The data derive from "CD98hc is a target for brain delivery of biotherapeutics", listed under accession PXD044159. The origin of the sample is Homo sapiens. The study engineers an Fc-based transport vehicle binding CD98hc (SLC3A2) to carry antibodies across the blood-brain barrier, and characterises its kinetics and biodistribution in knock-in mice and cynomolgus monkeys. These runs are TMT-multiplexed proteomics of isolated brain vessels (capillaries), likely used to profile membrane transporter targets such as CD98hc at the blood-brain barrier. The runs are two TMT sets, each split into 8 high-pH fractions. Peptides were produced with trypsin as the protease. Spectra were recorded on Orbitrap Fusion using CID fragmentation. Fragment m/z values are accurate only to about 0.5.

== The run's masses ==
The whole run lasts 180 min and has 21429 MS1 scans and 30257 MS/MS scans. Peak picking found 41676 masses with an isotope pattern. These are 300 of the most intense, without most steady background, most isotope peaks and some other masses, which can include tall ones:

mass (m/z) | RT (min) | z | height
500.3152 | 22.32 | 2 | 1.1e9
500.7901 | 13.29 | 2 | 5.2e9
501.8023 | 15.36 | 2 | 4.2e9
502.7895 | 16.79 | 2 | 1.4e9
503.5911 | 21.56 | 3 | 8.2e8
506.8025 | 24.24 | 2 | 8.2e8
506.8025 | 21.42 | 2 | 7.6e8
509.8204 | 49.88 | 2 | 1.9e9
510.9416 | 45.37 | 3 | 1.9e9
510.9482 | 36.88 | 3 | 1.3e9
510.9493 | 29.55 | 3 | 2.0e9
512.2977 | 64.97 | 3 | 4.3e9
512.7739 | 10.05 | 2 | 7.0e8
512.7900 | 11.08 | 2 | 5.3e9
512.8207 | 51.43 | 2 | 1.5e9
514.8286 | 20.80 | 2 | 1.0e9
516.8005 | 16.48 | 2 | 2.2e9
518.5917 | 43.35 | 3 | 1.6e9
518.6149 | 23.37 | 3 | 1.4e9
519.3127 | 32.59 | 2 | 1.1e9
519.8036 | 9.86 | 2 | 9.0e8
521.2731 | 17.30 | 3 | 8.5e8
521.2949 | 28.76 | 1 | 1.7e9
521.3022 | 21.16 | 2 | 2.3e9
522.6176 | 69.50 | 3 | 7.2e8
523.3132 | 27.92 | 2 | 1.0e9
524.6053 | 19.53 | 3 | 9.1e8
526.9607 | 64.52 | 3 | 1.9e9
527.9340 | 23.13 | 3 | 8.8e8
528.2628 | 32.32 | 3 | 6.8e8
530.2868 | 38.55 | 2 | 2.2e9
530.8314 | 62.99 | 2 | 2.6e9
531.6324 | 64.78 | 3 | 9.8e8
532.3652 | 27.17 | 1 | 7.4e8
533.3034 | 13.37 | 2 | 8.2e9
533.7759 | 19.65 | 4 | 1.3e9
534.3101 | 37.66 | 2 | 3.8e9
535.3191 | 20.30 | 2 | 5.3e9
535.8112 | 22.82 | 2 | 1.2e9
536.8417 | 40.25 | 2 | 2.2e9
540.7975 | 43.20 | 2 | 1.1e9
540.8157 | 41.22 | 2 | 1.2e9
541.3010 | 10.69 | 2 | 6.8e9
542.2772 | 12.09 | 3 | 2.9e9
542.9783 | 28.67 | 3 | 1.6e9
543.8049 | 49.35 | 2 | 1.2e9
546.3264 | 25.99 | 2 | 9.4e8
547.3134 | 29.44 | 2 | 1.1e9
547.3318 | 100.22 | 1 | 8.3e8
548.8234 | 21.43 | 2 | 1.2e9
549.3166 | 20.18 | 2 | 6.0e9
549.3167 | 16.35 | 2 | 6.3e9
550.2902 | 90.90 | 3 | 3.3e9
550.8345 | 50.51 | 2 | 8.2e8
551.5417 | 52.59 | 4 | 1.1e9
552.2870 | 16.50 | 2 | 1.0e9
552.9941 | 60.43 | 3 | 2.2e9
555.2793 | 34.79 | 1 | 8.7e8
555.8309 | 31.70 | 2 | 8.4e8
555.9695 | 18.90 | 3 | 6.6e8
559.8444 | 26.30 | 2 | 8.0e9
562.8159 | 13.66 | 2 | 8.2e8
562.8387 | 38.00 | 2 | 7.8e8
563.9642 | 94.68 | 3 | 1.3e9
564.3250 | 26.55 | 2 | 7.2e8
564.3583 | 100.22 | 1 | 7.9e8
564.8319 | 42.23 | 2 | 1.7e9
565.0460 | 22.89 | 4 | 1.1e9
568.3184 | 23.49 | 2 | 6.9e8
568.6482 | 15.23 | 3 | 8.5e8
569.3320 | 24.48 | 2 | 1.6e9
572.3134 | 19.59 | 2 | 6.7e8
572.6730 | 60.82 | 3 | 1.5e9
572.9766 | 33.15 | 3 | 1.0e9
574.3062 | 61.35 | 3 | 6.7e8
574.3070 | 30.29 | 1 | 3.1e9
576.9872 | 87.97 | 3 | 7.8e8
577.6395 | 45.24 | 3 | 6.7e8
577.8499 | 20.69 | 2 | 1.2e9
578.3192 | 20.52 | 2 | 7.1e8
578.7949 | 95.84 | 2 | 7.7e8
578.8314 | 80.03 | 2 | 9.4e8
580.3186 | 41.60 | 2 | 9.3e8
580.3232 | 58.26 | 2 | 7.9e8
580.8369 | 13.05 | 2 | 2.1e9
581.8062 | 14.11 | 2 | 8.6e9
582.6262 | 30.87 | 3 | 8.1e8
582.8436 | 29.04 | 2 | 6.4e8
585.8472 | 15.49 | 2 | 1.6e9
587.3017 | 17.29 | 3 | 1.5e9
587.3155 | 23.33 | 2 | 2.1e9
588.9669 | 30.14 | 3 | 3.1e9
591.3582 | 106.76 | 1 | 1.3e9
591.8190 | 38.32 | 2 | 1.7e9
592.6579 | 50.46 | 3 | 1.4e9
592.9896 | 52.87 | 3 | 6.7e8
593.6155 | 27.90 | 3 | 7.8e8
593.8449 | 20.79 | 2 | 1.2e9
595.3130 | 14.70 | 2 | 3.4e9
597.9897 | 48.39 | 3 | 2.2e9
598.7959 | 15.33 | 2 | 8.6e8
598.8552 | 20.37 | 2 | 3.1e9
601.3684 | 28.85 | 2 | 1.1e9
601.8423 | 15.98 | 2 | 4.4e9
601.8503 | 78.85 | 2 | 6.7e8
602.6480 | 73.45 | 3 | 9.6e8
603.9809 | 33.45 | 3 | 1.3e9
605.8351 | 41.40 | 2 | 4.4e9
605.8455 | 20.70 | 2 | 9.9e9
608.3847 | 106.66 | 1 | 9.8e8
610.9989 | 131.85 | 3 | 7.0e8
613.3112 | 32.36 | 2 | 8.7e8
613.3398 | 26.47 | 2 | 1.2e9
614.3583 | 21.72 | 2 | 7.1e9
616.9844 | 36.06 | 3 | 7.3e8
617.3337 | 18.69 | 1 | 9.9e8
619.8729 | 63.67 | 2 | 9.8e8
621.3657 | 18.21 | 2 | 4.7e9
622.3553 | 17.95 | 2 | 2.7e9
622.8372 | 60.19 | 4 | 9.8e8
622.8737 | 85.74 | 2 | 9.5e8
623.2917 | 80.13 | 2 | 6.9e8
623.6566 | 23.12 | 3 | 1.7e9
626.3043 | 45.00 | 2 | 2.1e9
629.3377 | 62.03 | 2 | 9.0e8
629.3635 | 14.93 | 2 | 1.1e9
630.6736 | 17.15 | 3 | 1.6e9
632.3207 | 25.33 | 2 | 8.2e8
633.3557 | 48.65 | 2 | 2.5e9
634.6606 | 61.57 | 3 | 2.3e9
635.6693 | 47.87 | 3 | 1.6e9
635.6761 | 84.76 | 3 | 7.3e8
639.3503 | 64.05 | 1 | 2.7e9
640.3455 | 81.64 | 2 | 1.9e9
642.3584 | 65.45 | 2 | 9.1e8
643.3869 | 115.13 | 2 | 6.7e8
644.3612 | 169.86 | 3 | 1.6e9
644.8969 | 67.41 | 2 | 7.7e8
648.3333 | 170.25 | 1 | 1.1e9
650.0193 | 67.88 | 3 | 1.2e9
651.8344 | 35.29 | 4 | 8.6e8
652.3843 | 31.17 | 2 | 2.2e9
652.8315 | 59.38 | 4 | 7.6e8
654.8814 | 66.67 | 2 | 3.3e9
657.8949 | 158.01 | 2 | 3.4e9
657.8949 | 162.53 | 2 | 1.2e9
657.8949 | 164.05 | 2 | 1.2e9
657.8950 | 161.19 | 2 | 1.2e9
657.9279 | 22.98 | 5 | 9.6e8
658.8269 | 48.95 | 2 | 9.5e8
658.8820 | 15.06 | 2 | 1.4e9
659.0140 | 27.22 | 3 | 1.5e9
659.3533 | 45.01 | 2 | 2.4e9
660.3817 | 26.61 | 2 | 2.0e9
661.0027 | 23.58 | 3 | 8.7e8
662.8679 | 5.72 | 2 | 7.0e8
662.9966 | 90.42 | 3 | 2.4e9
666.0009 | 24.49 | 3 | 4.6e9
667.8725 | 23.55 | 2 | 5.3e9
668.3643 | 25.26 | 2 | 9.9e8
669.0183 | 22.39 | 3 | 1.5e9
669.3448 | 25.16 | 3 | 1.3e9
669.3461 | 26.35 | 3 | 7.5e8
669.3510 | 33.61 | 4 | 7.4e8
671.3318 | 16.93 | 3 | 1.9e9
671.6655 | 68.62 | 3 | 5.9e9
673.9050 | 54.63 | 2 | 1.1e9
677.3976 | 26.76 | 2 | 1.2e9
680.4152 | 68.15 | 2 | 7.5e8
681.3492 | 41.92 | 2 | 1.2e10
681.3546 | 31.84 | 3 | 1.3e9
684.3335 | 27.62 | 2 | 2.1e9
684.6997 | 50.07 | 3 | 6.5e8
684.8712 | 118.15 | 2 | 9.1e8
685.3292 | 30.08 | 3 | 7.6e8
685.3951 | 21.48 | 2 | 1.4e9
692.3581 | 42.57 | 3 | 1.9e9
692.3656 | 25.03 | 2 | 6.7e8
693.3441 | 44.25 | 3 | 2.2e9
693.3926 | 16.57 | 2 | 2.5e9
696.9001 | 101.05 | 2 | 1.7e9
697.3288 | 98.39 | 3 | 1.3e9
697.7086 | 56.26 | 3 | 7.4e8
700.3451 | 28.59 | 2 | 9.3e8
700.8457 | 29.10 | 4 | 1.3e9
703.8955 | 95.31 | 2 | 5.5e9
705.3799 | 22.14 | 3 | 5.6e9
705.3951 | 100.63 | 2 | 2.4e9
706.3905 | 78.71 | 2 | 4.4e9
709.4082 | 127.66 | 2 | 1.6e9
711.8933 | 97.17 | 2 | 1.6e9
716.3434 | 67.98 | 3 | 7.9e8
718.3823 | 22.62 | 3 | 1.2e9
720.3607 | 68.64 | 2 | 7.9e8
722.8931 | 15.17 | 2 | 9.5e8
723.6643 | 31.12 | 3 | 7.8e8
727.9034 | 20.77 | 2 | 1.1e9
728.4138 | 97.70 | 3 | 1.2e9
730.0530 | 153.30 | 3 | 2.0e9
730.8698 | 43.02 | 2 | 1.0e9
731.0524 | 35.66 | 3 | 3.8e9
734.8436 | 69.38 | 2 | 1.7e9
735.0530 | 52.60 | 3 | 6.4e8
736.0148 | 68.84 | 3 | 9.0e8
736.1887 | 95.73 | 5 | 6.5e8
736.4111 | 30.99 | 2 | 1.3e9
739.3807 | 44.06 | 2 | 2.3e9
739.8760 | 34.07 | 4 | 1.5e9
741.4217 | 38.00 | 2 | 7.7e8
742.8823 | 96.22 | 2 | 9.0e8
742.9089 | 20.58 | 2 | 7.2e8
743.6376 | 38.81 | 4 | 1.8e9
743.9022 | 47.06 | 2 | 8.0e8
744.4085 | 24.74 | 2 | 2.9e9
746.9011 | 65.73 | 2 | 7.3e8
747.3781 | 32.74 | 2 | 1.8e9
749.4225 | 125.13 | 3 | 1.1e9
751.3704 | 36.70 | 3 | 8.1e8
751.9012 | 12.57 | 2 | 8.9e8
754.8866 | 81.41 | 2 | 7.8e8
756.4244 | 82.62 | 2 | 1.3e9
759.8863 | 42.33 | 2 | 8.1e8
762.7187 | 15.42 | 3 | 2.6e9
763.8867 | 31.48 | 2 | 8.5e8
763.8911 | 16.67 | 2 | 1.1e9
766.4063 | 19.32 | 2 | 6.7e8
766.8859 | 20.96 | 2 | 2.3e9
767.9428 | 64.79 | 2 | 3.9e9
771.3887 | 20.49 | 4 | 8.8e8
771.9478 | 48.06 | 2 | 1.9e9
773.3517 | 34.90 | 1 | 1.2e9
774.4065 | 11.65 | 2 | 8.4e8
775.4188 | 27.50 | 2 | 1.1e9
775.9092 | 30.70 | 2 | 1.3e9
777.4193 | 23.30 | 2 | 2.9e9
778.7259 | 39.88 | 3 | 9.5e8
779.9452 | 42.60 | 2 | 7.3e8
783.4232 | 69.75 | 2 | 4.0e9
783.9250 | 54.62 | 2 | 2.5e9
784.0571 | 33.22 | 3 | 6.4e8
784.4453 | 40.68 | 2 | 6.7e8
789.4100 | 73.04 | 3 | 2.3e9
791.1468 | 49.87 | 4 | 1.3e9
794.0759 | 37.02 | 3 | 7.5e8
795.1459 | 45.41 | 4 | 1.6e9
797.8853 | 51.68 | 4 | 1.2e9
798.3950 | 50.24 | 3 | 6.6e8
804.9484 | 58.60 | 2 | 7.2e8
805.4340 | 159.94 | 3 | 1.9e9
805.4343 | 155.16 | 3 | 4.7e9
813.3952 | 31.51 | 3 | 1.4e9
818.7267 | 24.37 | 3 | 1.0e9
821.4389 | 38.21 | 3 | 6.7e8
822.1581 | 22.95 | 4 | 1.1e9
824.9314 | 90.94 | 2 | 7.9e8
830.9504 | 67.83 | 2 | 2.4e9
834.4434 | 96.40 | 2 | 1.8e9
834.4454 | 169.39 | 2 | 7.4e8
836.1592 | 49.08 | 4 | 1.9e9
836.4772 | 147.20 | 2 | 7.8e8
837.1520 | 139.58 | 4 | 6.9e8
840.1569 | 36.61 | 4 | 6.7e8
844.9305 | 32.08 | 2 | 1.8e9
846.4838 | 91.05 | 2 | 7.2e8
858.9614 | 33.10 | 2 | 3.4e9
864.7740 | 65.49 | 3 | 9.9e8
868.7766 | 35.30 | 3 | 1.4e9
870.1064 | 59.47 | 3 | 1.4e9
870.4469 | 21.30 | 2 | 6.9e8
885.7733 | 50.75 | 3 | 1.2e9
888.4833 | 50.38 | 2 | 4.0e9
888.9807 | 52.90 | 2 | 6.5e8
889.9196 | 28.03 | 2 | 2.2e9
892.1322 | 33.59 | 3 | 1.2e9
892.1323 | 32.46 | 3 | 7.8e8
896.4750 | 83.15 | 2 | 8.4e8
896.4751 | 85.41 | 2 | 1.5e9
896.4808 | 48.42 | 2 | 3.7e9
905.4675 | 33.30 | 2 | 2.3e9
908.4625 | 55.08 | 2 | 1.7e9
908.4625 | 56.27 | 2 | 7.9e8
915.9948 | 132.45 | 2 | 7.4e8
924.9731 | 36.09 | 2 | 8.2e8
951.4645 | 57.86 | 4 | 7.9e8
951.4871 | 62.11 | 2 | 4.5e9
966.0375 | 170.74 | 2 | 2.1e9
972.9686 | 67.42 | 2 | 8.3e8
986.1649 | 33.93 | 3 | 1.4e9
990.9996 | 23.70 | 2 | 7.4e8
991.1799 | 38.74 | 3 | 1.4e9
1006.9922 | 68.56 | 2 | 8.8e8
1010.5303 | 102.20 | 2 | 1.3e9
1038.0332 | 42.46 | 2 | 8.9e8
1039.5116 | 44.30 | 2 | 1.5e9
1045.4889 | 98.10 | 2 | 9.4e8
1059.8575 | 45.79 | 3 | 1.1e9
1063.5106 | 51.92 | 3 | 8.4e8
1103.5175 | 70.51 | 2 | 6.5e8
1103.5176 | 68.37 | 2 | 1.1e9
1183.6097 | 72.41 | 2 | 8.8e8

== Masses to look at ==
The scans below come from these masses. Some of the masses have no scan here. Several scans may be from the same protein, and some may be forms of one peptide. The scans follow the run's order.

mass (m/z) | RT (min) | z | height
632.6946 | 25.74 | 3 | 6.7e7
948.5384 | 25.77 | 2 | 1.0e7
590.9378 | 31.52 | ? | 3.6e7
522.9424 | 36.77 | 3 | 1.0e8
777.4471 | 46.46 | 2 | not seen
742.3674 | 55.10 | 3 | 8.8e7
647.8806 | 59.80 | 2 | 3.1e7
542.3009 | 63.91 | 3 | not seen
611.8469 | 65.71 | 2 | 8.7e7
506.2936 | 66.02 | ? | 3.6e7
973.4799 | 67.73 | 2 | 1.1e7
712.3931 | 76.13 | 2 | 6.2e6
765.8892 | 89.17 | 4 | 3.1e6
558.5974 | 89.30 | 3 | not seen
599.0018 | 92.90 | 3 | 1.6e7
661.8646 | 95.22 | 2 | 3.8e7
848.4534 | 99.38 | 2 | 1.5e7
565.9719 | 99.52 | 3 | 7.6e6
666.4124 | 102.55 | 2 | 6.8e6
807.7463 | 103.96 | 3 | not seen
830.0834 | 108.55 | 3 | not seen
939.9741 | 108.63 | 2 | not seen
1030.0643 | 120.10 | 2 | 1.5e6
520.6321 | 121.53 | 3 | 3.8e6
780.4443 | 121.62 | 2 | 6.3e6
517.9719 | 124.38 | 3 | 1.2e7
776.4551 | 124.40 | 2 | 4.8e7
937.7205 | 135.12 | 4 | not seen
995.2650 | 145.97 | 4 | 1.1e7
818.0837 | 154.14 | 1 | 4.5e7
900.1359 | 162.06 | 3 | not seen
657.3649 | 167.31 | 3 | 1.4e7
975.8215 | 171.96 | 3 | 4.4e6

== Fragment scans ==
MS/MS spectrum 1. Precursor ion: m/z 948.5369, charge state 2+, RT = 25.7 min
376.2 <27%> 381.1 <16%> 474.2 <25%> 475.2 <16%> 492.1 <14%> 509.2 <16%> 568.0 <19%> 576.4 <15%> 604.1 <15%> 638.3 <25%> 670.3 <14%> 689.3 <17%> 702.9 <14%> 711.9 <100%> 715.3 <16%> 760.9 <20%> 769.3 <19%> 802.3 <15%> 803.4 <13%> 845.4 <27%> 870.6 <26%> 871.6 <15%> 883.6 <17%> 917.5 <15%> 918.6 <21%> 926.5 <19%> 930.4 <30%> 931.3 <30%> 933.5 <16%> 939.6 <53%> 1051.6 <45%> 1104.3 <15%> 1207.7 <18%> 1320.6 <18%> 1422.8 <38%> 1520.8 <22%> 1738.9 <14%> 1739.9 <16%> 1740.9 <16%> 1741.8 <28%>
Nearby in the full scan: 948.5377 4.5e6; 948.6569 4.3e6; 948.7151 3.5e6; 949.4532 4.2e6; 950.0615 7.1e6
Possible peptides:
- (tmt)-EDSQRPGAHLTVK(tmt) (98%)
What each peak is: 376.2 [y1], 576.4 [y3], 1051.6 [y8], 1207.7 [y9], 1422.8 [y11], 711.9 [y11^2+], 769.3 [y12^2+], 474.2 [b2], 689.3 [b4], 845.4 [b5], 1320.6 [b10], 1520.8 [b12], 939.6 [p-H2O^2+]

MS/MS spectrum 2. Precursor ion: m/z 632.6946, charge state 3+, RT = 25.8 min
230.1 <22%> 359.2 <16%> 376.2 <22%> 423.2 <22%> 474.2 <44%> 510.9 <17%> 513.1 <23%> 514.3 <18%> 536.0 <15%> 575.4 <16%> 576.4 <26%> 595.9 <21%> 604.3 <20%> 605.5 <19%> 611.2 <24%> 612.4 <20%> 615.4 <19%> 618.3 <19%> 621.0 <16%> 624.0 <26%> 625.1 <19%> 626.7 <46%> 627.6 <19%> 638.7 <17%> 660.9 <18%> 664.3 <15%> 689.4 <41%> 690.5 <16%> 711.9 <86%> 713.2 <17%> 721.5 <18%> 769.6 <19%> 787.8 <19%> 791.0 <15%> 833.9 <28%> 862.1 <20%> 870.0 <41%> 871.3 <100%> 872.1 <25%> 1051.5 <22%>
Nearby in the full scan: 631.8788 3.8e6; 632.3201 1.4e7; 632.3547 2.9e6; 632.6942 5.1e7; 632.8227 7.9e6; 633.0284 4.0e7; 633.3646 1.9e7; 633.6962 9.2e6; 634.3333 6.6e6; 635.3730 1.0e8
The same neutral mass as scan 1, in a different charge state and at about the same time. Shared peaks include that scan's b2, y1, y3, y8, y11^2+ and y12^2+.
Possible peptides:
- (tmt)-EDSQRPGAHLTVK(tmt) (99%)
What each peak is: 376.2 [y1], 576.4 [y3], 1051.5 [y8], 711.9 [y11^2+], 769.6 [y12^2+], 359.2 [b1], 474.2 [b2], 423.2 [b5^2+], 536.0 [b8^2+], 660.9 [b10^2+], 604.3 [b9^2+ or y9^2+], 689.4 [y4 or b4], 626.7 [p-H2O^3+]

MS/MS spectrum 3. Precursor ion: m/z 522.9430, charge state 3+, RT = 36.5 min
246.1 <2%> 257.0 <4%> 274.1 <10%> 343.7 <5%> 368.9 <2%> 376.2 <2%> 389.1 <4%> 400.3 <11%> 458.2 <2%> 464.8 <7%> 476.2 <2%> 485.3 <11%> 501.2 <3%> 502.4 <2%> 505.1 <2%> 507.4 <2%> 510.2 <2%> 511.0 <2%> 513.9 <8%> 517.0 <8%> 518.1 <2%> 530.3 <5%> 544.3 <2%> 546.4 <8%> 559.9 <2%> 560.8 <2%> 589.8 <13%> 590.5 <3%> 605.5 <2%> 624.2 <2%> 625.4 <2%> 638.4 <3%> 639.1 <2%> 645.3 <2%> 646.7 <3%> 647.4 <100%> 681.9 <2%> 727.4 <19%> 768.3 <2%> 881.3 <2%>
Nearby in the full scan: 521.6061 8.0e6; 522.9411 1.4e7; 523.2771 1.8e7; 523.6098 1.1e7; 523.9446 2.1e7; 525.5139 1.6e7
Possible peptides:
- LC(cam)DSYEIRPGK(tmt) (99%)
What each peak is: 376.2 [y1], 530.3 [y3], 343.7 [y4^2+], 400.3 [y5^2+], 464.8 [y6^2+], 546.4 [y7^2+], 589.8 [y8^2+], 647.4 [y9^2+], 727.4 [y10^2+], 485.3 [y10^3+], 274.1 [b2], 389.1 [b3], 476.2 [b4], 768.3 [b6], 881.3 [b7], 638.4 [y9-H2O^2+], 510.2 [b8-H2O^2+], 246.1 [a2], 517.0 [p-H2O^3+]

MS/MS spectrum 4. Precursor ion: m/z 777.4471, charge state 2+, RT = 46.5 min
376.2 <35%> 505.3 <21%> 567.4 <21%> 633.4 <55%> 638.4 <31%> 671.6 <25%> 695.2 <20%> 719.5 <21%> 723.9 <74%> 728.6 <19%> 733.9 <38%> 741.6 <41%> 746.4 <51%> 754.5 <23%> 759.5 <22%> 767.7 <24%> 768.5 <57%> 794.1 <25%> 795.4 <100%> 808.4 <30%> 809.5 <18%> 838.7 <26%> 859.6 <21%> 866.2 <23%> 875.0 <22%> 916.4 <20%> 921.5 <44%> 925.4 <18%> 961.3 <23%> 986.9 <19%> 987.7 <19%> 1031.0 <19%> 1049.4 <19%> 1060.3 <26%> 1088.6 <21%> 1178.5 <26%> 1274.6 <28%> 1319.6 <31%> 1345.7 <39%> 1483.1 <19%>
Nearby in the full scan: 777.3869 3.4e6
Possible peptides:
- HAASTVQILGAEK(tmt) (99%)
What each peak is: 376.2 [y1], 505.3 [y2], 633.4 [y4], 746.4 [y5], 859.6 [y6], 987.7 [y7], 1274.6 [y10], 638.4 [y10^2+], 1345.7 [y11], 567.4 [b6], 695.2 [b7], 808.4 [b8], 921.5 [b9], 1049.4 [b11], 1178.5 [b12], 768.5 [p-H2O^2+], 809.5 [b8 isotope]

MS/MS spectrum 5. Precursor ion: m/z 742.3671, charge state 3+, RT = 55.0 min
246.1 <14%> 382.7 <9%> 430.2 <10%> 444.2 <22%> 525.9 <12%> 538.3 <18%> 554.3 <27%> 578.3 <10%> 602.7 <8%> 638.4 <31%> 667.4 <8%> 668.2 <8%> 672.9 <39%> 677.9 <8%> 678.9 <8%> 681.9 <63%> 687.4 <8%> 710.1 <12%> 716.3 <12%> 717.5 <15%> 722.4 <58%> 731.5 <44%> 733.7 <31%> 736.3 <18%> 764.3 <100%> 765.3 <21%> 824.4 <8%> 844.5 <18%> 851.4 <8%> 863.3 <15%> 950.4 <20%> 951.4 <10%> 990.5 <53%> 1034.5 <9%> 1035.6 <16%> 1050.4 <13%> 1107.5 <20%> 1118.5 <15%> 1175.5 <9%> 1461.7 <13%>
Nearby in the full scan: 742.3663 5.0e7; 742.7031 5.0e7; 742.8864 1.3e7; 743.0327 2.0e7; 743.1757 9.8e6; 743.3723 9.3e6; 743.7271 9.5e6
Possible peptides:
- (tmt)-RPMSGEYGPASVPEYEAR (99%)
What each peak is: 246.1 [y2], 538.3 [y4], 667.4 [y5], 764.3 [y6], 382.7 [y6^2+], 863.3 [y7], 950.4 [y8], 1118.5 [y10], 1175.5 [y11], 444.2 [b6^2+], 1050.4 [b7], 525.9 [b7^2+], 1107.5 [b8], 554.3 [b8^2+], 602.7 [b9^2+], 638.4 [b10^2+], 681.9 [b11^2+], 1461.7 [b12], 731.5 [b12^2+], 844.5 [b14^2+], 990.5 [b16^2+], 672.9 [b11-H2O^2+], 722.4 [b12-H2O^2+], 736.3 [p-H2O^3+], 765.3 [y6 isotope], 951.4 [y8 isotope]

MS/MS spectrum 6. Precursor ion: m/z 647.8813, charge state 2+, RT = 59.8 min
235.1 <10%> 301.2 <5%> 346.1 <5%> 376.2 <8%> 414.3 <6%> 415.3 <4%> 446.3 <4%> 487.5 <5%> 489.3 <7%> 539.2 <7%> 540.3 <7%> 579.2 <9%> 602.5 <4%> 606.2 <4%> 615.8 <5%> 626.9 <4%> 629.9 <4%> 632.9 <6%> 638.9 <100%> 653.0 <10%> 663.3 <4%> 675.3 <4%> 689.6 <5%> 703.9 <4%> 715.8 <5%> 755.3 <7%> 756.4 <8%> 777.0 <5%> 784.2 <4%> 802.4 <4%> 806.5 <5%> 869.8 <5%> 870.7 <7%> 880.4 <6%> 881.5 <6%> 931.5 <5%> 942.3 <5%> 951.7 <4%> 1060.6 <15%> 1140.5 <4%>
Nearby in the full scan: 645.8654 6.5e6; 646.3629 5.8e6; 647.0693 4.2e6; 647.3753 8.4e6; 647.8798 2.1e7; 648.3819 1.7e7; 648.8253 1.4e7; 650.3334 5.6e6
Possible peptides:
- HPEELSLLK(tmt) (99%)
What each peak is: 376.2 [y1], 489.3 [y2], 602.5 [y3], 802.4 [y5], 931.5 [y6], 1060.6 [y7], 579.2 [y8^2+], 235.1 [b2], 606.2 [b5], 806.5 [b7], 346.1 [b3-H2O], 675.3 [b6-H2O], 638.9 [p-H2O^2+]

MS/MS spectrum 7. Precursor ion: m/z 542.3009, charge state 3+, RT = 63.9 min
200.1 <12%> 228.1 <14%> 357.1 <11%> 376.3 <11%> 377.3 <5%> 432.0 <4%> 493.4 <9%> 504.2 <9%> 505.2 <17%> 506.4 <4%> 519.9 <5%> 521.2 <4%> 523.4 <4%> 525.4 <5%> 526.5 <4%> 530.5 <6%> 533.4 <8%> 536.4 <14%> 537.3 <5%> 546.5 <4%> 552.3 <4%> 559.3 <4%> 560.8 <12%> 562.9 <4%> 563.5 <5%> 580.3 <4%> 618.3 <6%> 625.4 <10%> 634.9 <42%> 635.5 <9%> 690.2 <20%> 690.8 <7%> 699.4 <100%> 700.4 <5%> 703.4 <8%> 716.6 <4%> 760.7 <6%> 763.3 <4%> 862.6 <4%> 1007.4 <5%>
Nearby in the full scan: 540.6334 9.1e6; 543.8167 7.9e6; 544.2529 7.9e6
Possible peptides:
- NIEPTHAPFIEK(tmt) (99%)
What each peak is: 376.3 [y1], 505.2 [y2], 618.3 [y3], 862.6 [y5], 634.9 [y9^2+], 699.4 [y10^2+], 228.1 [b2], 357.1 [b3], 763.3 [b7], 1007.4 [b9], 504.2 [b9^2+], 560.8 [b10^2+], 625.4 [b11^2+], 200.1 [a2], 506.4 [y2 isotope]

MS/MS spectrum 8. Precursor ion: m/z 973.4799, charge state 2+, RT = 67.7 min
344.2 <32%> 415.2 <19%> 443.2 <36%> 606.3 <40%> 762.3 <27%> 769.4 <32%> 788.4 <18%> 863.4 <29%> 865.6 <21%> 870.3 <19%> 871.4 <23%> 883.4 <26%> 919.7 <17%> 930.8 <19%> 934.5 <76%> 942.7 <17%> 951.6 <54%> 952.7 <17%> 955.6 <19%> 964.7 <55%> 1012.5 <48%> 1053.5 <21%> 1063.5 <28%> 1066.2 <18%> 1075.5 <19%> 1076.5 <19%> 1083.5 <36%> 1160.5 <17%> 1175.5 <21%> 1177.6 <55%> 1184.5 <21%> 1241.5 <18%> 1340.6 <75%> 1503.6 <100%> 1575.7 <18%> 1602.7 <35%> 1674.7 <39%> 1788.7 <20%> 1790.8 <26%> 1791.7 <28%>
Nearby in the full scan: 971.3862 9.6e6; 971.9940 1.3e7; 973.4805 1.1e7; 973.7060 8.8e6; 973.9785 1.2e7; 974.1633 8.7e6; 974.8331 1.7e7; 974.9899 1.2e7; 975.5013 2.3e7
Possible peptides:
- (tmt)-NVYYNEATGGNYVPR (99%)
What each peak is: 762.3 [y7], 863.4 [y8], 934.5 [y9], 1063.5 [y10], 1177.6 [y11], 1340.6 [y12], 1503.6 [y13], 1602.7 [y14], 344.2 [b1], 443.2 [b2], 606.3 [b3], 769.4 [b4], 883.4 [b5], 1012.5 [b6], 1083.5 [b7], 1184.5 [b8], 1241.5 [b9], 1575.7 [b12], 1674.7 [b13], 1160.5 [y11-NH3], 415.2 [a2], 964.7 [p-H2O^2+]

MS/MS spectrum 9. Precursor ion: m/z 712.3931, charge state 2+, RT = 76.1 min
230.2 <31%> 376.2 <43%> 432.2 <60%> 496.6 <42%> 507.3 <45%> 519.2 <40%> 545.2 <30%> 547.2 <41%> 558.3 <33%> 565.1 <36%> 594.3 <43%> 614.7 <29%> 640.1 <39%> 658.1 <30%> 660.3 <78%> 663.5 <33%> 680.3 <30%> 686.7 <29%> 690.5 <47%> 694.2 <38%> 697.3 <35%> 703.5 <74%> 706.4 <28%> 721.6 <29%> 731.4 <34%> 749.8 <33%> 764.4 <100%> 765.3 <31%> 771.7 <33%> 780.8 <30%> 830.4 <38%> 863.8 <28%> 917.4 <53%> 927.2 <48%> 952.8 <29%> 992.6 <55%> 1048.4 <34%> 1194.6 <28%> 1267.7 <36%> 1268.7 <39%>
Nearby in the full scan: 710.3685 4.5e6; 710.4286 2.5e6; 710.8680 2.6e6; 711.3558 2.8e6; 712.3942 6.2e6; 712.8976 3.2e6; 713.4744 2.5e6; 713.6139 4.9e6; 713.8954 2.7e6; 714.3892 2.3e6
Possible peptides:
- (tmt)-SDLDAVSMK(tmt) (99%)
What each peak is: 376.2 [y1], 507.3 [y2], 594.3 [y3], 764.4 [y5], 992.6 [y7], 432.2 [b2], 545.2 [b3], 660.3 [b4], 731.4 [b5], 830.4 [b6], 917.4 [b7], 1048.4 [b8], 703.5 [p-H2O^2+], 765.3 [y5 isotope]

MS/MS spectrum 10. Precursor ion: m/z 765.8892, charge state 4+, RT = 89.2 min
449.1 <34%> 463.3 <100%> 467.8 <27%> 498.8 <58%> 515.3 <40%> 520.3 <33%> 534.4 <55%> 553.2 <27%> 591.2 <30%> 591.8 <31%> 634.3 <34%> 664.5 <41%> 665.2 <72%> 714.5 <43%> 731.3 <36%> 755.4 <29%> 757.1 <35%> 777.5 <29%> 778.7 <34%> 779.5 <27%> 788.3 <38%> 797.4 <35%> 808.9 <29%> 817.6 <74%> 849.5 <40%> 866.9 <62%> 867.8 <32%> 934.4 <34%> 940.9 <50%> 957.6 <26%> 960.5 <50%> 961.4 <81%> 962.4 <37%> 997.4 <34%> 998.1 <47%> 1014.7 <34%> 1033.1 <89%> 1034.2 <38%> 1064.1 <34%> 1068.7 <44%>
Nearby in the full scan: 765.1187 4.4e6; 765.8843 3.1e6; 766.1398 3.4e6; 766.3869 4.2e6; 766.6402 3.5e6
Possible peptides:
- (tmt)-GIDSEGHAANFVETEQIVHYNGSK(tmt) (99%)
What each peak is: 463.3 [y2], 520.3 [y3], 634.3 [y4], 797.4 [y5], 934.4 [y6], 467.8 [y6^2+], 817.6 [y12^2+], 866.9 [y13^2+], 940.9 [y14^2+], 997.4 [y15^2+], 1033.1 [y16^2+], 1068.7 [y17^2+], 777.5 [y19^3+], 515.3 [b3], 731.3 [b5], 788.3 [b6], 498.8 [b8^2+], 534.4 [b9^2+], 591.2 [b10^2+], 714.5 [b12^2+], 778.7 [b13^2+], 1014.7 [b17^2+], 1064.1 [b18^2+], 755.4 [b19^3+], 808.9 [y12-NH3^2+ or y12-H2O^2+]

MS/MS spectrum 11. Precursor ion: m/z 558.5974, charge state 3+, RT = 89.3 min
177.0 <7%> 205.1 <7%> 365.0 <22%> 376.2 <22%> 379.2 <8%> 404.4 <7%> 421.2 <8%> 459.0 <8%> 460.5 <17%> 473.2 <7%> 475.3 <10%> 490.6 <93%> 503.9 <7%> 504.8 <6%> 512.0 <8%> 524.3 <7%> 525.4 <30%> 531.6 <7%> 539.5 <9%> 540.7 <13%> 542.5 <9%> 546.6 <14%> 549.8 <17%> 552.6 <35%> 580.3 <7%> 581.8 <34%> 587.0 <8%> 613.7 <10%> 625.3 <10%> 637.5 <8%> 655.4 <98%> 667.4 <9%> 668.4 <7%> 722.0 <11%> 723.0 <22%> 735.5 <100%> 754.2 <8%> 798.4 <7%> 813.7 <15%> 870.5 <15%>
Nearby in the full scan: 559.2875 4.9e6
Possible peptides:
- GFC(cam)FLEYEDHK(tmt) (99%)
What each peak is: 376.2 [y1], 379.2 [y4^2+], 460.5 [y5^2+], 525.4 [y6^2+], 581.8 [y7^2+], 655.4 [y8^2+], 735.5 [y9^2+], 490.6 [y9^3+], 539.5 [y10^3+], 205.1 [b2], 365.0 [b3], 625.3 [b5], 754.2 [b6], 459.0 [b7^2+], 177.0 [a2], 552.6 [p-H2O^3+]

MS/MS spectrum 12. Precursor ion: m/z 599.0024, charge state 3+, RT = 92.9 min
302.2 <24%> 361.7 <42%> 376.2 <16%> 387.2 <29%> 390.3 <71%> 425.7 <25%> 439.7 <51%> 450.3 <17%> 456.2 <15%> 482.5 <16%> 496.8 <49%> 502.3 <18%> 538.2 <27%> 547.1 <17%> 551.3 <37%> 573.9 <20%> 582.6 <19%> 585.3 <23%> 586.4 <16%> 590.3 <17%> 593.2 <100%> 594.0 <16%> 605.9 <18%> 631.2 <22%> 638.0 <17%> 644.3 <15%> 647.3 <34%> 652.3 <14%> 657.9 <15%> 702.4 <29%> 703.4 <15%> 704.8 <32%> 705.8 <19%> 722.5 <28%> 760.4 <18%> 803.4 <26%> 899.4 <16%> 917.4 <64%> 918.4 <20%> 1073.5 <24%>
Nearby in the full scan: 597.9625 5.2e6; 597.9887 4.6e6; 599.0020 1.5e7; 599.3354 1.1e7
Possible peptides:
- (tmt)-LIEHGVNTAEDLVR (99%)
What each peak is: 387.2 [y3], 502.3 [y4], 631.2 [y5], 702.4 [y6], 803.4 [y7], 917.4 [y8], 1073.5 [y10], 605.9 [y11^2+], 456.2 [b2], 585.3 [b3], 722.5 [b4], 361.7 [b4^2+], 390.3 [b5^2+], 439.7 [b6^2+], 496.8 [b7^2+], 647.3 [b10^2+], 704.8 [b11^2+], 899.4 [y8-H2O], 450.3 [y8-H2O^2+], 538.2 [b8-H2O^2+], 573.9 [b9-H2O^2+], 593.2 [p-H2O^3+], 703.4 [y6 isotope], 918.4 [y8 isotope]

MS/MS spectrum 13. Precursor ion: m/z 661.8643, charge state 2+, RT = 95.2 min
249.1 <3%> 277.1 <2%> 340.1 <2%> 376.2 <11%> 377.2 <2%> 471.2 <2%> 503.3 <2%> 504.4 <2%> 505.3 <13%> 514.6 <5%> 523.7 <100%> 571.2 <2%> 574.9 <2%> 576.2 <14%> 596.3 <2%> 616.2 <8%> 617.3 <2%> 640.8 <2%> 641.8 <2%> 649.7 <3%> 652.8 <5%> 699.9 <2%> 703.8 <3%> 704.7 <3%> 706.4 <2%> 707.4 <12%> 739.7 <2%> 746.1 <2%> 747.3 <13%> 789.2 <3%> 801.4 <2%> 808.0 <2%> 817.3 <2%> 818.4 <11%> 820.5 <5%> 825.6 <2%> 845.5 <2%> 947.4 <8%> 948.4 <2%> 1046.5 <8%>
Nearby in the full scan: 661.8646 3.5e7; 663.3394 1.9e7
Possible peptides:
- YLPELMAEK(tmt) (99%)
What each peak is: 376.2 [y1], 505.3 [y2], 576.2 [y3], 707.4 [y4], 820.5 [y5], 1046.5 [y7], 523.7 [y7^2+], 277.1 [b2], 503.3 [b4], 616.2 [b5], 747.3 [b6], 818.4 [b7], 947.4 [b8], 249.1 [a2], 652.8 [p-H2O^2+], 377.2 [y1 isotope], 617.3 [b5 isotope], 948.4 [b8 isotope]

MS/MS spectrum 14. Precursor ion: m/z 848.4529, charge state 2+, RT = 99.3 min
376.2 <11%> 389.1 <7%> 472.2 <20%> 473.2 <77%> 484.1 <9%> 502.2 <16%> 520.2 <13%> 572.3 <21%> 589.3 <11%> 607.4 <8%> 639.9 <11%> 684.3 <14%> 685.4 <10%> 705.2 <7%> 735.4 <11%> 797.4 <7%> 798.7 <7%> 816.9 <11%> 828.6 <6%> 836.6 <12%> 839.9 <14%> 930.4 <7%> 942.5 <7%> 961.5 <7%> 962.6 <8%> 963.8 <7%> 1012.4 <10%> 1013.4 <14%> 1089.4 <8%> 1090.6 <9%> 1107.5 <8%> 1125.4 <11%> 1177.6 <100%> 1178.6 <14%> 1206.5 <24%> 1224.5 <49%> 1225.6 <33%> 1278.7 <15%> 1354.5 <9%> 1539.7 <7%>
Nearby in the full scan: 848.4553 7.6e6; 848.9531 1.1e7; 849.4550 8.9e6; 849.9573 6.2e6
Possible peptides:
- (tmt)-LEPDLYEAC(cam)K(tmt) (98%)
What each peak is: 376.2 [y1], 607.4 [y3], 1012.4 [y6], 1224.5 [y8], 472.2 [b2], 684.3 [b4], 797.4 [b5], 1089.4 [b7], 589.3 [y3-H2O], 1206.5 [y8-H2O], 942.5 [b6-H2O], 1225.6 [y8 isotope]

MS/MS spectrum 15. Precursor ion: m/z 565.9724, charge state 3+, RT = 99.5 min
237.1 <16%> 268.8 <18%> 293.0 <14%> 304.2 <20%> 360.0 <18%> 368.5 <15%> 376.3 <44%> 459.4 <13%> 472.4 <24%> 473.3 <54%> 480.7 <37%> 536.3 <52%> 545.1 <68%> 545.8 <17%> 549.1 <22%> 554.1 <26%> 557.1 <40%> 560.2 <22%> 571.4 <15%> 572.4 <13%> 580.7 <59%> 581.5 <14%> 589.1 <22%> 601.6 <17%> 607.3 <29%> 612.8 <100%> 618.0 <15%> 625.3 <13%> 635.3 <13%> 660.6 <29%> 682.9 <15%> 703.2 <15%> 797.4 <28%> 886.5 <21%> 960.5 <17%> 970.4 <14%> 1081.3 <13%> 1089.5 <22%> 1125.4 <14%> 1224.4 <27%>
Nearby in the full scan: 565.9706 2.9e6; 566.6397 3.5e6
Same neutral mass as scan 14, in a different charge state and at about the same time. Recurring here: scan 14's b5, b7, y1, y3 and y8.
Possible peptides:
- (tmt)-LEPDLYEAC(cam)K(tmt) (99%)
What each peak is: 376.3 [y1], 536.3 [y2], 268.8 [y2^2+], 607.3 [y3], 304.2 [y3^2+], 1224.4 [y8], 612.8 [y8^2+], 797.4 [b5], 960.5 [b6], 480.7 [b6^2+], 1089.5 [b7], 545.1 [b7^2+], 580.7 [b8^2+], 560.2 [p-H2O^3+]

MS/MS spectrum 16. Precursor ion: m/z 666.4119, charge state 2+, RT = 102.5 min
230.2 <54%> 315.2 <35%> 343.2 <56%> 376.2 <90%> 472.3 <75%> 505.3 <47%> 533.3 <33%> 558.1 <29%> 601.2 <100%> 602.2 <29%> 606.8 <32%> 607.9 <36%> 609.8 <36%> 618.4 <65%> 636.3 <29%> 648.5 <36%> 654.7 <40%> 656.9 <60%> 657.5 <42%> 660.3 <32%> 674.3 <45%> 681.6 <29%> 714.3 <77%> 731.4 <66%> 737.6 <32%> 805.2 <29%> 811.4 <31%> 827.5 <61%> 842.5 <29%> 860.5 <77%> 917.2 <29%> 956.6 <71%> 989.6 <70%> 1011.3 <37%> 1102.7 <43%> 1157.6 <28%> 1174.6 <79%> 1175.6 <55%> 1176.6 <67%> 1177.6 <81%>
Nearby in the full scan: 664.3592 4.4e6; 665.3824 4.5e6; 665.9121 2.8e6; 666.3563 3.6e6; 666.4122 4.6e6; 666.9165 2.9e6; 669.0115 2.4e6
Possible peptides:
- (tmt)-IEELIEK(tmt) (75%)
- (tmt)-LEEIIEK(tmt) (10%)
- (tmt)-LEELLEK(tmt) (10%)
I/L variants: identical fragment masses.
What each peak is for the leading candidate: 376.2 [y1], 505.3 [y2], 618.4 [y3], 731.4 [y4], 860.5 [y5], 989.6 [y6], 343.2 [b1], 472.3 [b2], 601.2 [b3], 714.3 [b4], 827.5 [b5], 956.6 [b6], 842.5 [y5-H2O], 315.2 [a1], 657.5 [p-H2O^2+], 602.2 [b3 isotope]

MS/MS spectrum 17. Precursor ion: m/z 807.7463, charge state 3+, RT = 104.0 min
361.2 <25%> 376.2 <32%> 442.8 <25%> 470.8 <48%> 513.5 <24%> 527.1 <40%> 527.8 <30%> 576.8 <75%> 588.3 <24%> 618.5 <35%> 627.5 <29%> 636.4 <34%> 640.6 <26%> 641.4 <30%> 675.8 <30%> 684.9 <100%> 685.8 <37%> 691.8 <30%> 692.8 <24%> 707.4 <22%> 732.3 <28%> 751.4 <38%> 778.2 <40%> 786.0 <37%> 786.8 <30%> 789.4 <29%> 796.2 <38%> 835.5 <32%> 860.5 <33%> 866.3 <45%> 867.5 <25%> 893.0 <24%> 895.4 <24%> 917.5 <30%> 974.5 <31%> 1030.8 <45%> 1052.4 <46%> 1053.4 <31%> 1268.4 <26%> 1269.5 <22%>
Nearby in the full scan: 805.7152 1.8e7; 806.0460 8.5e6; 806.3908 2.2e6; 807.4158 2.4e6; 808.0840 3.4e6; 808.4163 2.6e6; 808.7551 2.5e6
Possible peptides: unassigned

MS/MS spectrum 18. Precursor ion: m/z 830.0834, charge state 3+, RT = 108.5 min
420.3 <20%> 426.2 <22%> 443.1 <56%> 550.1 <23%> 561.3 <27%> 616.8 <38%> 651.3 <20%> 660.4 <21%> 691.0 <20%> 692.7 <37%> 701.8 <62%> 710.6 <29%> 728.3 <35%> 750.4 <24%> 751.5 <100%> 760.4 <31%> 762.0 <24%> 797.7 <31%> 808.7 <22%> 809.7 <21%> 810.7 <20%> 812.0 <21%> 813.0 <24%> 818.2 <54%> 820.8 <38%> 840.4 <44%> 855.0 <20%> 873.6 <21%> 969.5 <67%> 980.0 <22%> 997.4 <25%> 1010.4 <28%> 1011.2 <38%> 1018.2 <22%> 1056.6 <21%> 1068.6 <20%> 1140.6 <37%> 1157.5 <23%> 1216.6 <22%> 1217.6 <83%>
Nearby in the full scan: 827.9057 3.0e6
Possible peptides:
- (tmt)-HETDMFNQSTVEPVDQLLR (99%)
What each peak is: 840.4 [y7], 969.5 [y8], 1068.6 [y9], 692.7 [y12^2+], 750.4 [y13^2+], 997.4 [y17^2+], 616.8 [b8^2+], 660.4 [b9^2+], 760.4 [b11^2+], 873.6 [b13^2+], 1157.5 [b18^2+], 651.3 [b9-H2O^2+], 701.8 [b10-H2O^2+], 751.5 [b11-H2O^2+]

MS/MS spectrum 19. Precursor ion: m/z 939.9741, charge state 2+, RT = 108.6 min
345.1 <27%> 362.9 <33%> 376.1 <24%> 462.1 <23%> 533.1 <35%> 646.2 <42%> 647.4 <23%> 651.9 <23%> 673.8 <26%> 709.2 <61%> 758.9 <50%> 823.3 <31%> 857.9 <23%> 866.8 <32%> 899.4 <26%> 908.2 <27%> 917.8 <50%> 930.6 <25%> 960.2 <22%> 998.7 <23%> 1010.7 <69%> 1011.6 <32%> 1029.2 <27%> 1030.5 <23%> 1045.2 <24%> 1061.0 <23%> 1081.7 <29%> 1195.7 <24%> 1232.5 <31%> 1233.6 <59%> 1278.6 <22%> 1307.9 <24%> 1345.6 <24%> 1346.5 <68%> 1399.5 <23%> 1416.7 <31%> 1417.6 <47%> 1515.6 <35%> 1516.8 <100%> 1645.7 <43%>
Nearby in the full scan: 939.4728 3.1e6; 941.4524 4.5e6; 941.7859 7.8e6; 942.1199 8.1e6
Possible peptides: no confident match

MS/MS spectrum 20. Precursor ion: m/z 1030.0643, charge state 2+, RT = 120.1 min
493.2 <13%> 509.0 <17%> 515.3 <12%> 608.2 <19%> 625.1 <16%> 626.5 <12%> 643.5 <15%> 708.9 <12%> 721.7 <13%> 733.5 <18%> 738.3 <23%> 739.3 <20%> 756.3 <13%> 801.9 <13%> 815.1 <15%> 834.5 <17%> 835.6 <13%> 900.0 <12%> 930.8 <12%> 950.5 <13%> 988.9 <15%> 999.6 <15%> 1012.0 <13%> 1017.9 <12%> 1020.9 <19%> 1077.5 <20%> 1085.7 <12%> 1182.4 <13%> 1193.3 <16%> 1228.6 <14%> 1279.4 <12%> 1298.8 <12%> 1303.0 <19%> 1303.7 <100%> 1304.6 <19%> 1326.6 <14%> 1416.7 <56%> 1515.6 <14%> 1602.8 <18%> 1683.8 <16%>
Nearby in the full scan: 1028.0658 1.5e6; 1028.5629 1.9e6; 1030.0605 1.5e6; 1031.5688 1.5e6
Possible peptides: none found

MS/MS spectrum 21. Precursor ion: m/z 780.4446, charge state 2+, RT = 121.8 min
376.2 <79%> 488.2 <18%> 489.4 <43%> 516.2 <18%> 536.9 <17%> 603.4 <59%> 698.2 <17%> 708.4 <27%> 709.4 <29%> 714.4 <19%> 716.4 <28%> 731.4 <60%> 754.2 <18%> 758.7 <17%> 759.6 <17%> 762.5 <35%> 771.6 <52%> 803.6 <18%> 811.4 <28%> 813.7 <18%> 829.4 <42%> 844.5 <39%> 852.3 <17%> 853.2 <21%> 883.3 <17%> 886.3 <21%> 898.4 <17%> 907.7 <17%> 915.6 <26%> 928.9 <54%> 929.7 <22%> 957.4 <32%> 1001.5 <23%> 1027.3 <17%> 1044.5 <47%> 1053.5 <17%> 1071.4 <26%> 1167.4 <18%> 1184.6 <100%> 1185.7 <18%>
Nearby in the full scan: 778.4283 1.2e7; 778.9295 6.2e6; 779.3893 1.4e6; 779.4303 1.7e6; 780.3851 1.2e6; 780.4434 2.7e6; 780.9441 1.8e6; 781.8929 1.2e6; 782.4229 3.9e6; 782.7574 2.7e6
Possible peptides:
- DLSTVEALQNLK(tmt) (99%)
What each peak is: 376.2 [y1], 489.4 [y2], 603.4 [y3], 731.4 [y4], 844.5 [y5], 915.6 [y6], 1044.5 [y7], 516.2 [b5], 716.4 [b7], 829.4 [b8], 957.4 [b9], 1071.4 [b10], 1184.6 [b11], 698.2 [b7-H2O], 811.4 [b8-H2O], 1053.5 [b10-H2O], 1167.4 [b11-NH3], 488.2 [a5], 771.6 [p-H2O^2+], 1185.7 [b11 isotope]

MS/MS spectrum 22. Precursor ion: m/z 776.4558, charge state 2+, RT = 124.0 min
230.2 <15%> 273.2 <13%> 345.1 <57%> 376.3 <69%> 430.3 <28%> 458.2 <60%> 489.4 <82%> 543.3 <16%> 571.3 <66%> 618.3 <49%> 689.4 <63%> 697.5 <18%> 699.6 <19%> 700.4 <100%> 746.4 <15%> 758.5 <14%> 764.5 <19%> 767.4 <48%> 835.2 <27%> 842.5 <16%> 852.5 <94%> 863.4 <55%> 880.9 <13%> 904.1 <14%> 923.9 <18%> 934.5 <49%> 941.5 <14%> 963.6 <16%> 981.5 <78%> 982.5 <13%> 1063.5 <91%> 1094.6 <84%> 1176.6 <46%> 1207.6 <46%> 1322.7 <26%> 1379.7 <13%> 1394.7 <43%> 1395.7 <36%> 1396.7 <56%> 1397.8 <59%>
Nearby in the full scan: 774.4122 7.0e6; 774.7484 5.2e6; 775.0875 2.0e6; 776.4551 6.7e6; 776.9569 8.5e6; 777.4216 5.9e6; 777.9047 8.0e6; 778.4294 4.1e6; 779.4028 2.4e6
Possible peptides:
- (tmt)-DIIEYAELK(tmt) (99%)
What each peak is: 376.3 [y1], 489.4 [y2], 618.3 [y3], 689.4 [y4], 852.5 [y5], 981.5 [y6], 1094.6 [y7], 1207.6 [y8], 345.1 [b1], 458.2 [b2], 571.3 [b3], 700.4 [b4], 863.4 [b5], 934.5 [b6], 1063.5 [b7], 1176.6 [b8], 963.6 [y6-H2O], 430.3 [a2], 543.3 [a3], 767.4 [p-H2O^2+], 982.5 [y6 isotope]

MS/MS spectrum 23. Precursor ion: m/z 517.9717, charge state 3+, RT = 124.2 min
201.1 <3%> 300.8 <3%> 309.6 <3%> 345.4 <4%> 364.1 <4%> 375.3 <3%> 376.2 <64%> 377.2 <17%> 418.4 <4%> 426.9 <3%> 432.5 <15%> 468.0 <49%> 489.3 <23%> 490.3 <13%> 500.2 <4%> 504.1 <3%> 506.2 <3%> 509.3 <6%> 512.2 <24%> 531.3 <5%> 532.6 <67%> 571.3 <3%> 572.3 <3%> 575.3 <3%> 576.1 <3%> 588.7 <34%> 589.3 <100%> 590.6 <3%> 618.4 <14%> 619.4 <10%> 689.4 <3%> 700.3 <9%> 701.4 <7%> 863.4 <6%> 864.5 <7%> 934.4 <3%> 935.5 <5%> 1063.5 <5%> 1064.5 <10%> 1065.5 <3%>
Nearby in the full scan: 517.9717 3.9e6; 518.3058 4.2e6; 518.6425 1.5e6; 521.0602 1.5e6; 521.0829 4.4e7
The same neutral mass as scan 22, at another charge and at about the same time. The peaks in common include that scan's b4, b5, b6, b7, y1, y2, y3 and y4.
Possible peptides:
- (tmt)-DIIEYAELK(tmt) (99%)
What each peak is: 376.2 [y1], 489.3 [y2], 618.4 [y3], 309.6 [y3^2+], 689.4 [y4], 345.4 [y4^2+], 426.9 [y5^2+], 571.3 [b3], 700.3 [b4], 863.4 [b5], 432.5 [b5^2+], 934.4 [b6], 468.0 [b6^2+], 1063.5 [b7], 532.6 [b7^2+], 589.3 [b8^2+], 512.2 [p-H2O^3+], 377.2 [y1 isotope]

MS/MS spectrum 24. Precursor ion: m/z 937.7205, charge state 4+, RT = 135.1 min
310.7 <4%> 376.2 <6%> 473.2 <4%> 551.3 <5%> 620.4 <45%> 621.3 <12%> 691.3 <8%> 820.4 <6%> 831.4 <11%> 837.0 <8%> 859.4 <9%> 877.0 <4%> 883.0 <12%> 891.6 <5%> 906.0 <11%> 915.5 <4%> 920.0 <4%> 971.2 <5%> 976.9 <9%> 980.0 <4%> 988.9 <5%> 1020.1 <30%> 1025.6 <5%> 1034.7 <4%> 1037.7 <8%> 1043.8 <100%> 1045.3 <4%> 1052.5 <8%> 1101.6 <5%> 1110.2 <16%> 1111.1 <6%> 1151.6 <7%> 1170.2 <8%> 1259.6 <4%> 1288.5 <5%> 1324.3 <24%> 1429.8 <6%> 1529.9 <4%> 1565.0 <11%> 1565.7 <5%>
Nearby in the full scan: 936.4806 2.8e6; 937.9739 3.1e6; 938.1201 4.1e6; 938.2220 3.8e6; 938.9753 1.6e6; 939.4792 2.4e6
Possible peptides:
- RIEVEQALAHPYLEQYYDPSDEPIAEAPFK(tmt) (90%)
What each peak is: 376.2 [y1], 620.4 [y3], 310.7 [y3^2+], 691.3 [y4], 820.4 [y5], 891.6 [y6], 1101.6 [y8], 551.3 [y8^2+], 1529.9 [y12], 1052.5 [b17^2+], 1110.2 [b18^2+], 1259.6 [b21^2+], 1324.3 [b22^2+], 883.0 [b22^3+], 1020.1 [b26^3+], 1565.0 [b27^2+], 976.9 [b25^3+ or y15-H2O^2+], 1043.8 [b27^3+ or b17-H2O^2+], 621.3 [y3 isotope]

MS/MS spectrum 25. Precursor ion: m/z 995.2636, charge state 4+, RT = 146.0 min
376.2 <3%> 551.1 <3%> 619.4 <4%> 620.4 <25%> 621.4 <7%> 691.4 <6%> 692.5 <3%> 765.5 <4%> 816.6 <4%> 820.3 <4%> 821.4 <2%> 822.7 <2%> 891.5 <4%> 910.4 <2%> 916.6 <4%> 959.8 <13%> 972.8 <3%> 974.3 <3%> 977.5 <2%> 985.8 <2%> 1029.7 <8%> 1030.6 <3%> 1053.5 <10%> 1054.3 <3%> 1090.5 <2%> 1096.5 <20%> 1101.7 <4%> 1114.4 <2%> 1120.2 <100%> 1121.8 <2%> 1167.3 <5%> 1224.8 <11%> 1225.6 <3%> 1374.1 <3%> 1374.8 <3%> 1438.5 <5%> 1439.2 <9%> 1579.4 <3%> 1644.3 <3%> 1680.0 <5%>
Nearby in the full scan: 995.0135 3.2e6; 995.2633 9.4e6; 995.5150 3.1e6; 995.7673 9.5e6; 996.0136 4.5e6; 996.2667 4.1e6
Possible peptides:
- (tmt)-RIEVEQALAHPYLEQYYDPSDEPIAEAPFK(tmt) at M+1 (35%)
- other (65%)
What each peak is: 376.2 [y1], 620.4 [y3], 691.4 [y4], 820.3 [y5], 891.5 [y6], 1101.7 [y8], 765.5 [y12^2+], 1114.4 [y17^2+], 1167.3 [b17^2+], 1224.8 [b18^2+], 1374.1 [b21^2+], 959.8 [b22^3+], 1579.4 [b25^2+], 1053.5 [b25^3+], 1644.3 [b26^2+], 1096.5 [b26^3+], 1120.2 [b27^3+], 621.4 [y3 isotope], 692.5 [y4 isotope], 821.4 [y5 isotope]

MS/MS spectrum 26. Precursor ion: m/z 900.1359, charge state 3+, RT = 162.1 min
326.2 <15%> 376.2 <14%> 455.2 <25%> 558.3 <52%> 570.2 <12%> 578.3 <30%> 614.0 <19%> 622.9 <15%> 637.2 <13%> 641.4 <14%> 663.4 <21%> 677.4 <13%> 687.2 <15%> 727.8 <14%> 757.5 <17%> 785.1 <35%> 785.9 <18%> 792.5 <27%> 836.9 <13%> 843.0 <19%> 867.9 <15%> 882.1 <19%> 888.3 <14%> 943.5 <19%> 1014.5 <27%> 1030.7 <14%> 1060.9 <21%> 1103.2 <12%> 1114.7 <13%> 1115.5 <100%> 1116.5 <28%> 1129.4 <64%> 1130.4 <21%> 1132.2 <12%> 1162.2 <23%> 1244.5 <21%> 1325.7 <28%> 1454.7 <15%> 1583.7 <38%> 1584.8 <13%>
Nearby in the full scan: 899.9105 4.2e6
Possible peptides:
- (tmt)-VVTVEWADPVEEPDPEVMAK(tmt) (99%)
What each peak is: 376.2 [y1], 578.3 [y3], 677.4 [y4], 1115.5 [y8], 558.3 [y8^2+], 1244.5 [y9], 622.9 [y9^2+], 687.2 [y10^2+], 785.1 [y12^2+], 843.0 [y13^2+], 757.5 [b5], 943.5 [b6], 1014.5 [b7], 1129.4 [b8], 1325.7 [b10], 663.4 [b10^2+], 1454.7 [b11], 1583.7 [b12], 792.5 [b12^2+], 1060.9 [b17^2+], 1162.2 [b19^2+], 614.0 [b9^2+ or y9-H2O^2+], 727.8 [b11^2+ or y11-H2O^2+], 1116.5 [y8 isotope], 1130.4 [b8 isotope], 1584.8 [b12 isotope]

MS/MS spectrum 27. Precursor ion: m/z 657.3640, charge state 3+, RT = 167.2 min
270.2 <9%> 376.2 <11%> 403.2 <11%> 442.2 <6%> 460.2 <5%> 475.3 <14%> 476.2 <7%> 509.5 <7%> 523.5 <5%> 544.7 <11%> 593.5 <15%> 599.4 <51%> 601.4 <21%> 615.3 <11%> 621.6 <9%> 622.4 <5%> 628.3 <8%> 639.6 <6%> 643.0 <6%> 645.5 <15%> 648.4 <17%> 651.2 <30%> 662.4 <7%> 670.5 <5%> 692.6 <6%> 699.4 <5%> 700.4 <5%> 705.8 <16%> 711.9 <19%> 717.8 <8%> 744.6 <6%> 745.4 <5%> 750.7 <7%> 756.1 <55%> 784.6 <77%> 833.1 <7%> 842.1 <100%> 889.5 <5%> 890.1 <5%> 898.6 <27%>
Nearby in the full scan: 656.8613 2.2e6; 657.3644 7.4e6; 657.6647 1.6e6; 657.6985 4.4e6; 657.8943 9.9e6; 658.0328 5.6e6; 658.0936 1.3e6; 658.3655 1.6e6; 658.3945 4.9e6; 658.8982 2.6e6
Possible peptides:
- SSLDGPIVLAIEDFHK(tmt) (99%)
What each peak is: 376.2 [y1], 509.5 [y6^2+], 544.7 [y7^2+], 601.4 [y8^2+], 651.2 [y9^2+], 756.1 [y11^2+], 784.6 [y12^2+], 842.1 [y13^2+], 898.6 [y14^2+], 599.4 [y14^3+], 403.2 [b4], 460.2 [b5], 670.5 [b7], 270.2 [b3-H2O]

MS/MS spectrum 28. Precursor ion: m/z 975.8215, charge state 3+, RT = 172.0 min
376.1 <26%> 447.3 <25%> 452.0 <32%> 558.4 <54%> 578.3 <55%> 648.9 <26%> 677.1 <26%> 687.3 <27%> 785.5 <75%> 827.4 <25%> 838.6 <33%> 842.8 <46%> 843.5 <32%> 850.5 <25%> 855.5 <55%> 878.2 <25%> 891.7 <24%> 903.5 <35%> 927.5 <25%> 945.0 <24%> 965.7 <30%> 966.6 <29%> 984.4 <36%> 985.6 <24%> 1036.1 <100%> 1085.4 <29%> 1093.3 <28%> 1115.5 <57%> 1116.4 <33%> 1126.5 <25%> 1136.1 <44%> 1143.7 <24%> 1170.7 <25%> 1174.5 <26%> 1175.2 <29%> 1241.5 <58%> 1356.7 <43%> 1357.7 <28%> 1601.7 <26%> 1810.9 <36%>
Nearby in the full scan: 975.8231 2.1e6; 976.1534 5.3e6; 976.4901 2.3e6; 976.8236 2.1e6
Compared with scan 26, the neutral mass is about 227.06 Da heavier. Recurring here: scan 26's y1, y3, y8, y8^2+, y10^2+, y12^2+ and y13^2+. Shifted by that mass: that scan's b5 to 984.4 (b9 here), b6 to 1170.7 (b10 here), b7 to 1241.5 (b11 here), b8 to 1356.7 (b12 here), b12 to 1810.9 (b16 here).
Possible peptides:
- VWGNVVTVEWADPVEEPDPEVMAK(tmt) (99%)
What each peak is: 376.1 [y1], 447.3 [y2], 578.3 [y3], 903.5 [y6], 1115.5 [y8], 558.4 [y8^2+], 687.3 [y10^2+], 785.5 [y12^2+], 842.8 [y13^2+], 878.2 [y14^2+], 1036.1 [y16^2+], 1085.4 [y17^2+], 1136.1 [y18^2+], 855.5 [b8], 984.4 [b9], 1170.7 [b10], 1241.5 [b11], 1356.7 [b12], 1810.9 [b16], 1174.5 [b21^2+], 827.4 [a8], 985.6 [b9 isotope], 1116.4 [y8 isotope], 1357.7 [b12 isotope]

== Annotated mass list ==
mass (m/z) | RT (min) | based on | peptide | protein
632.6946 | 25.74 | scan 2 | (tmt)-EDSQRPGAHLTVK(tmt) | HNRNPA1 (or a close relative)
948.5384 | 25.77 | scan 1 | (tmt)-EDSQRPGAHLTVK(tmt) | HNRNPA1 (or a close relative)
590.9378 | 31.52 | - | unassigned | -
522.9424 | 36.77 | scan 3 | LC(cam)DSYEIRPGK(tmt) | HNRNPR
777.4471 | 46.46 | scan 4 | HAASTVQILGAEK(tmt) | NOP58
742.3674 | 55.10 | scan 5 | (tmt)-RPMSGEYGPASVPEYEAR | FAM169A
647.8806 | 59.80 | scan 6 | HPEELSLLK(tmt) | FERMT2
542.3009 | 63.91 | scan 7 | NIEPTHAPFIEK(tmt) | MACF1
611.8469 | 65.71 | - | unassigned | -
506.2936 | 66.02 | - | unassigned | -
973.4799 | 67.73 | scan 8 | (tmt)-NVYYNEATGGNYVPR | TUBB4A
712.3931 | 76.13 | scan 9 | (tmt)-SDLDAVSMK(tmt) | MACF1
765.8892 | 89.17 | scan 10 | (tmt)-GIDSEGHAANFVETEQIVHYNGSK(tmt) | SACM1L
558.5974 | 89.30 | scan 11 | GFC(cam)FLEYEDHK(tmt) | HNRNPR (or a close relative)
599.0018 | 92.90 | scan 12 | (tmt)-LIEHGVNTAEDLVR | CRLF3
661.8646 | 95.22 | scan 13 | YLPELMAEK(tmt) | KHDRBS1 (or a close relative)
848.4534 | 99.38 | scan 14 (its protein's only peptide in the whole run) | (tmt)-LEPDLYEAC(cam)K(tmt) | GLG1 (rests on one peptide)
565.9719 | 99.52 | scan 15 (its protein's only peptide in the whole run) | (tmt)-LEPDLYEAC(cam)K(tmt) | GLG1 (rests on one peptide)
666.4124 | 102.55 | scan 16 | (tmt)-IEELIEK(tmt) (I or L uncertain) | CRLF3 (or a close relative)
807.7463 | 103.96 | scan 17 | unassigned | -
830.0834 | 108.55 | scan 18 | (tmt)-HETDMFNQSTVEPVDQLLR | GAS7
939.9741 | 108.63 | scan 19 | unassigned | -
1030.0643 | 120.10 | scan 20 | unassigned | -
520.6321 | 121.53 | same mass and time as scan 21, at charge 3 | DLSTVEALQNLK(tmt) | ANP32E
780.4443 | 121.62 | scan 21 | DLSTVEALQNLK(tmt) | ANP32E
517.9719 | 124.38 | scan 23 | (tmt)-DIIEYAELK(tmt) | CYFIP2
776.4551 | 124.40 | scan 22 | (tmt)-DIIEYAELK(tmt) | CYFIP2
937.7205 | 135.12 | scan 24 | RIEVEQALAHPYLEQYYDPSDEPIAEAPFK(tmt) | MAPK1
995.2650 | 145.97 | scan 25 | (tmt)-RIEVEQALAHPYLEQYYDPSDEPIAEAPFK(tmt) at M+1 (only a guess) | MAPK1, if the peptide is right
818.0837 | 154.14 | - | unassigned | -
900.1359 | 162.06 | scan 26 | (tmt)-VVTVEWADPVEEPDPEVMAK(tmt) | HNRNPR
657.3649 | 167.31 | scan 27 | SSLDGPIVLAIEDFHK(tmt) | CYFIP2
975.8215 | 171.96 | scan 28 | VWGNVVTVEWADPVEEPDPEVMAK(tmt) | HNRNPR

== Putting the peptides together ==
- Scans 3, 11, 26 and 28: 4 peptides of Heterogeneous nuclear ribonucleoprotein R (HNRNPR, O43390). These scans cover residues 225-235, 290-300 and 316-339 of its 633 residues. 1 of the peptides could also come from a close relative.
- Scans 7 and 9: 2 peptides of Microtubule-actin cross-linking factor 1, isoforms 1/2/3/4/5 (MACF1, Q9UPN3). These scans cover residues 1106-1114 and 6948-6959 of its 7388 residues.
- Scans 12 and 16: 2 peptides of Cytokine receptor-like factor 3 (CRLF3, Q8IUI8). These scans cover residues 98-111 and 185-191 of its 442 residues. 1 of the peptides could also come from a close relative.
- Scans 22, 23 and 27: 2 peptides of Cytoplasmic FMR1-interacting protein 2 (CYFIP2, Q96F07). These scans cover residues 606-621 and 1006-1014 of its 1278 residues.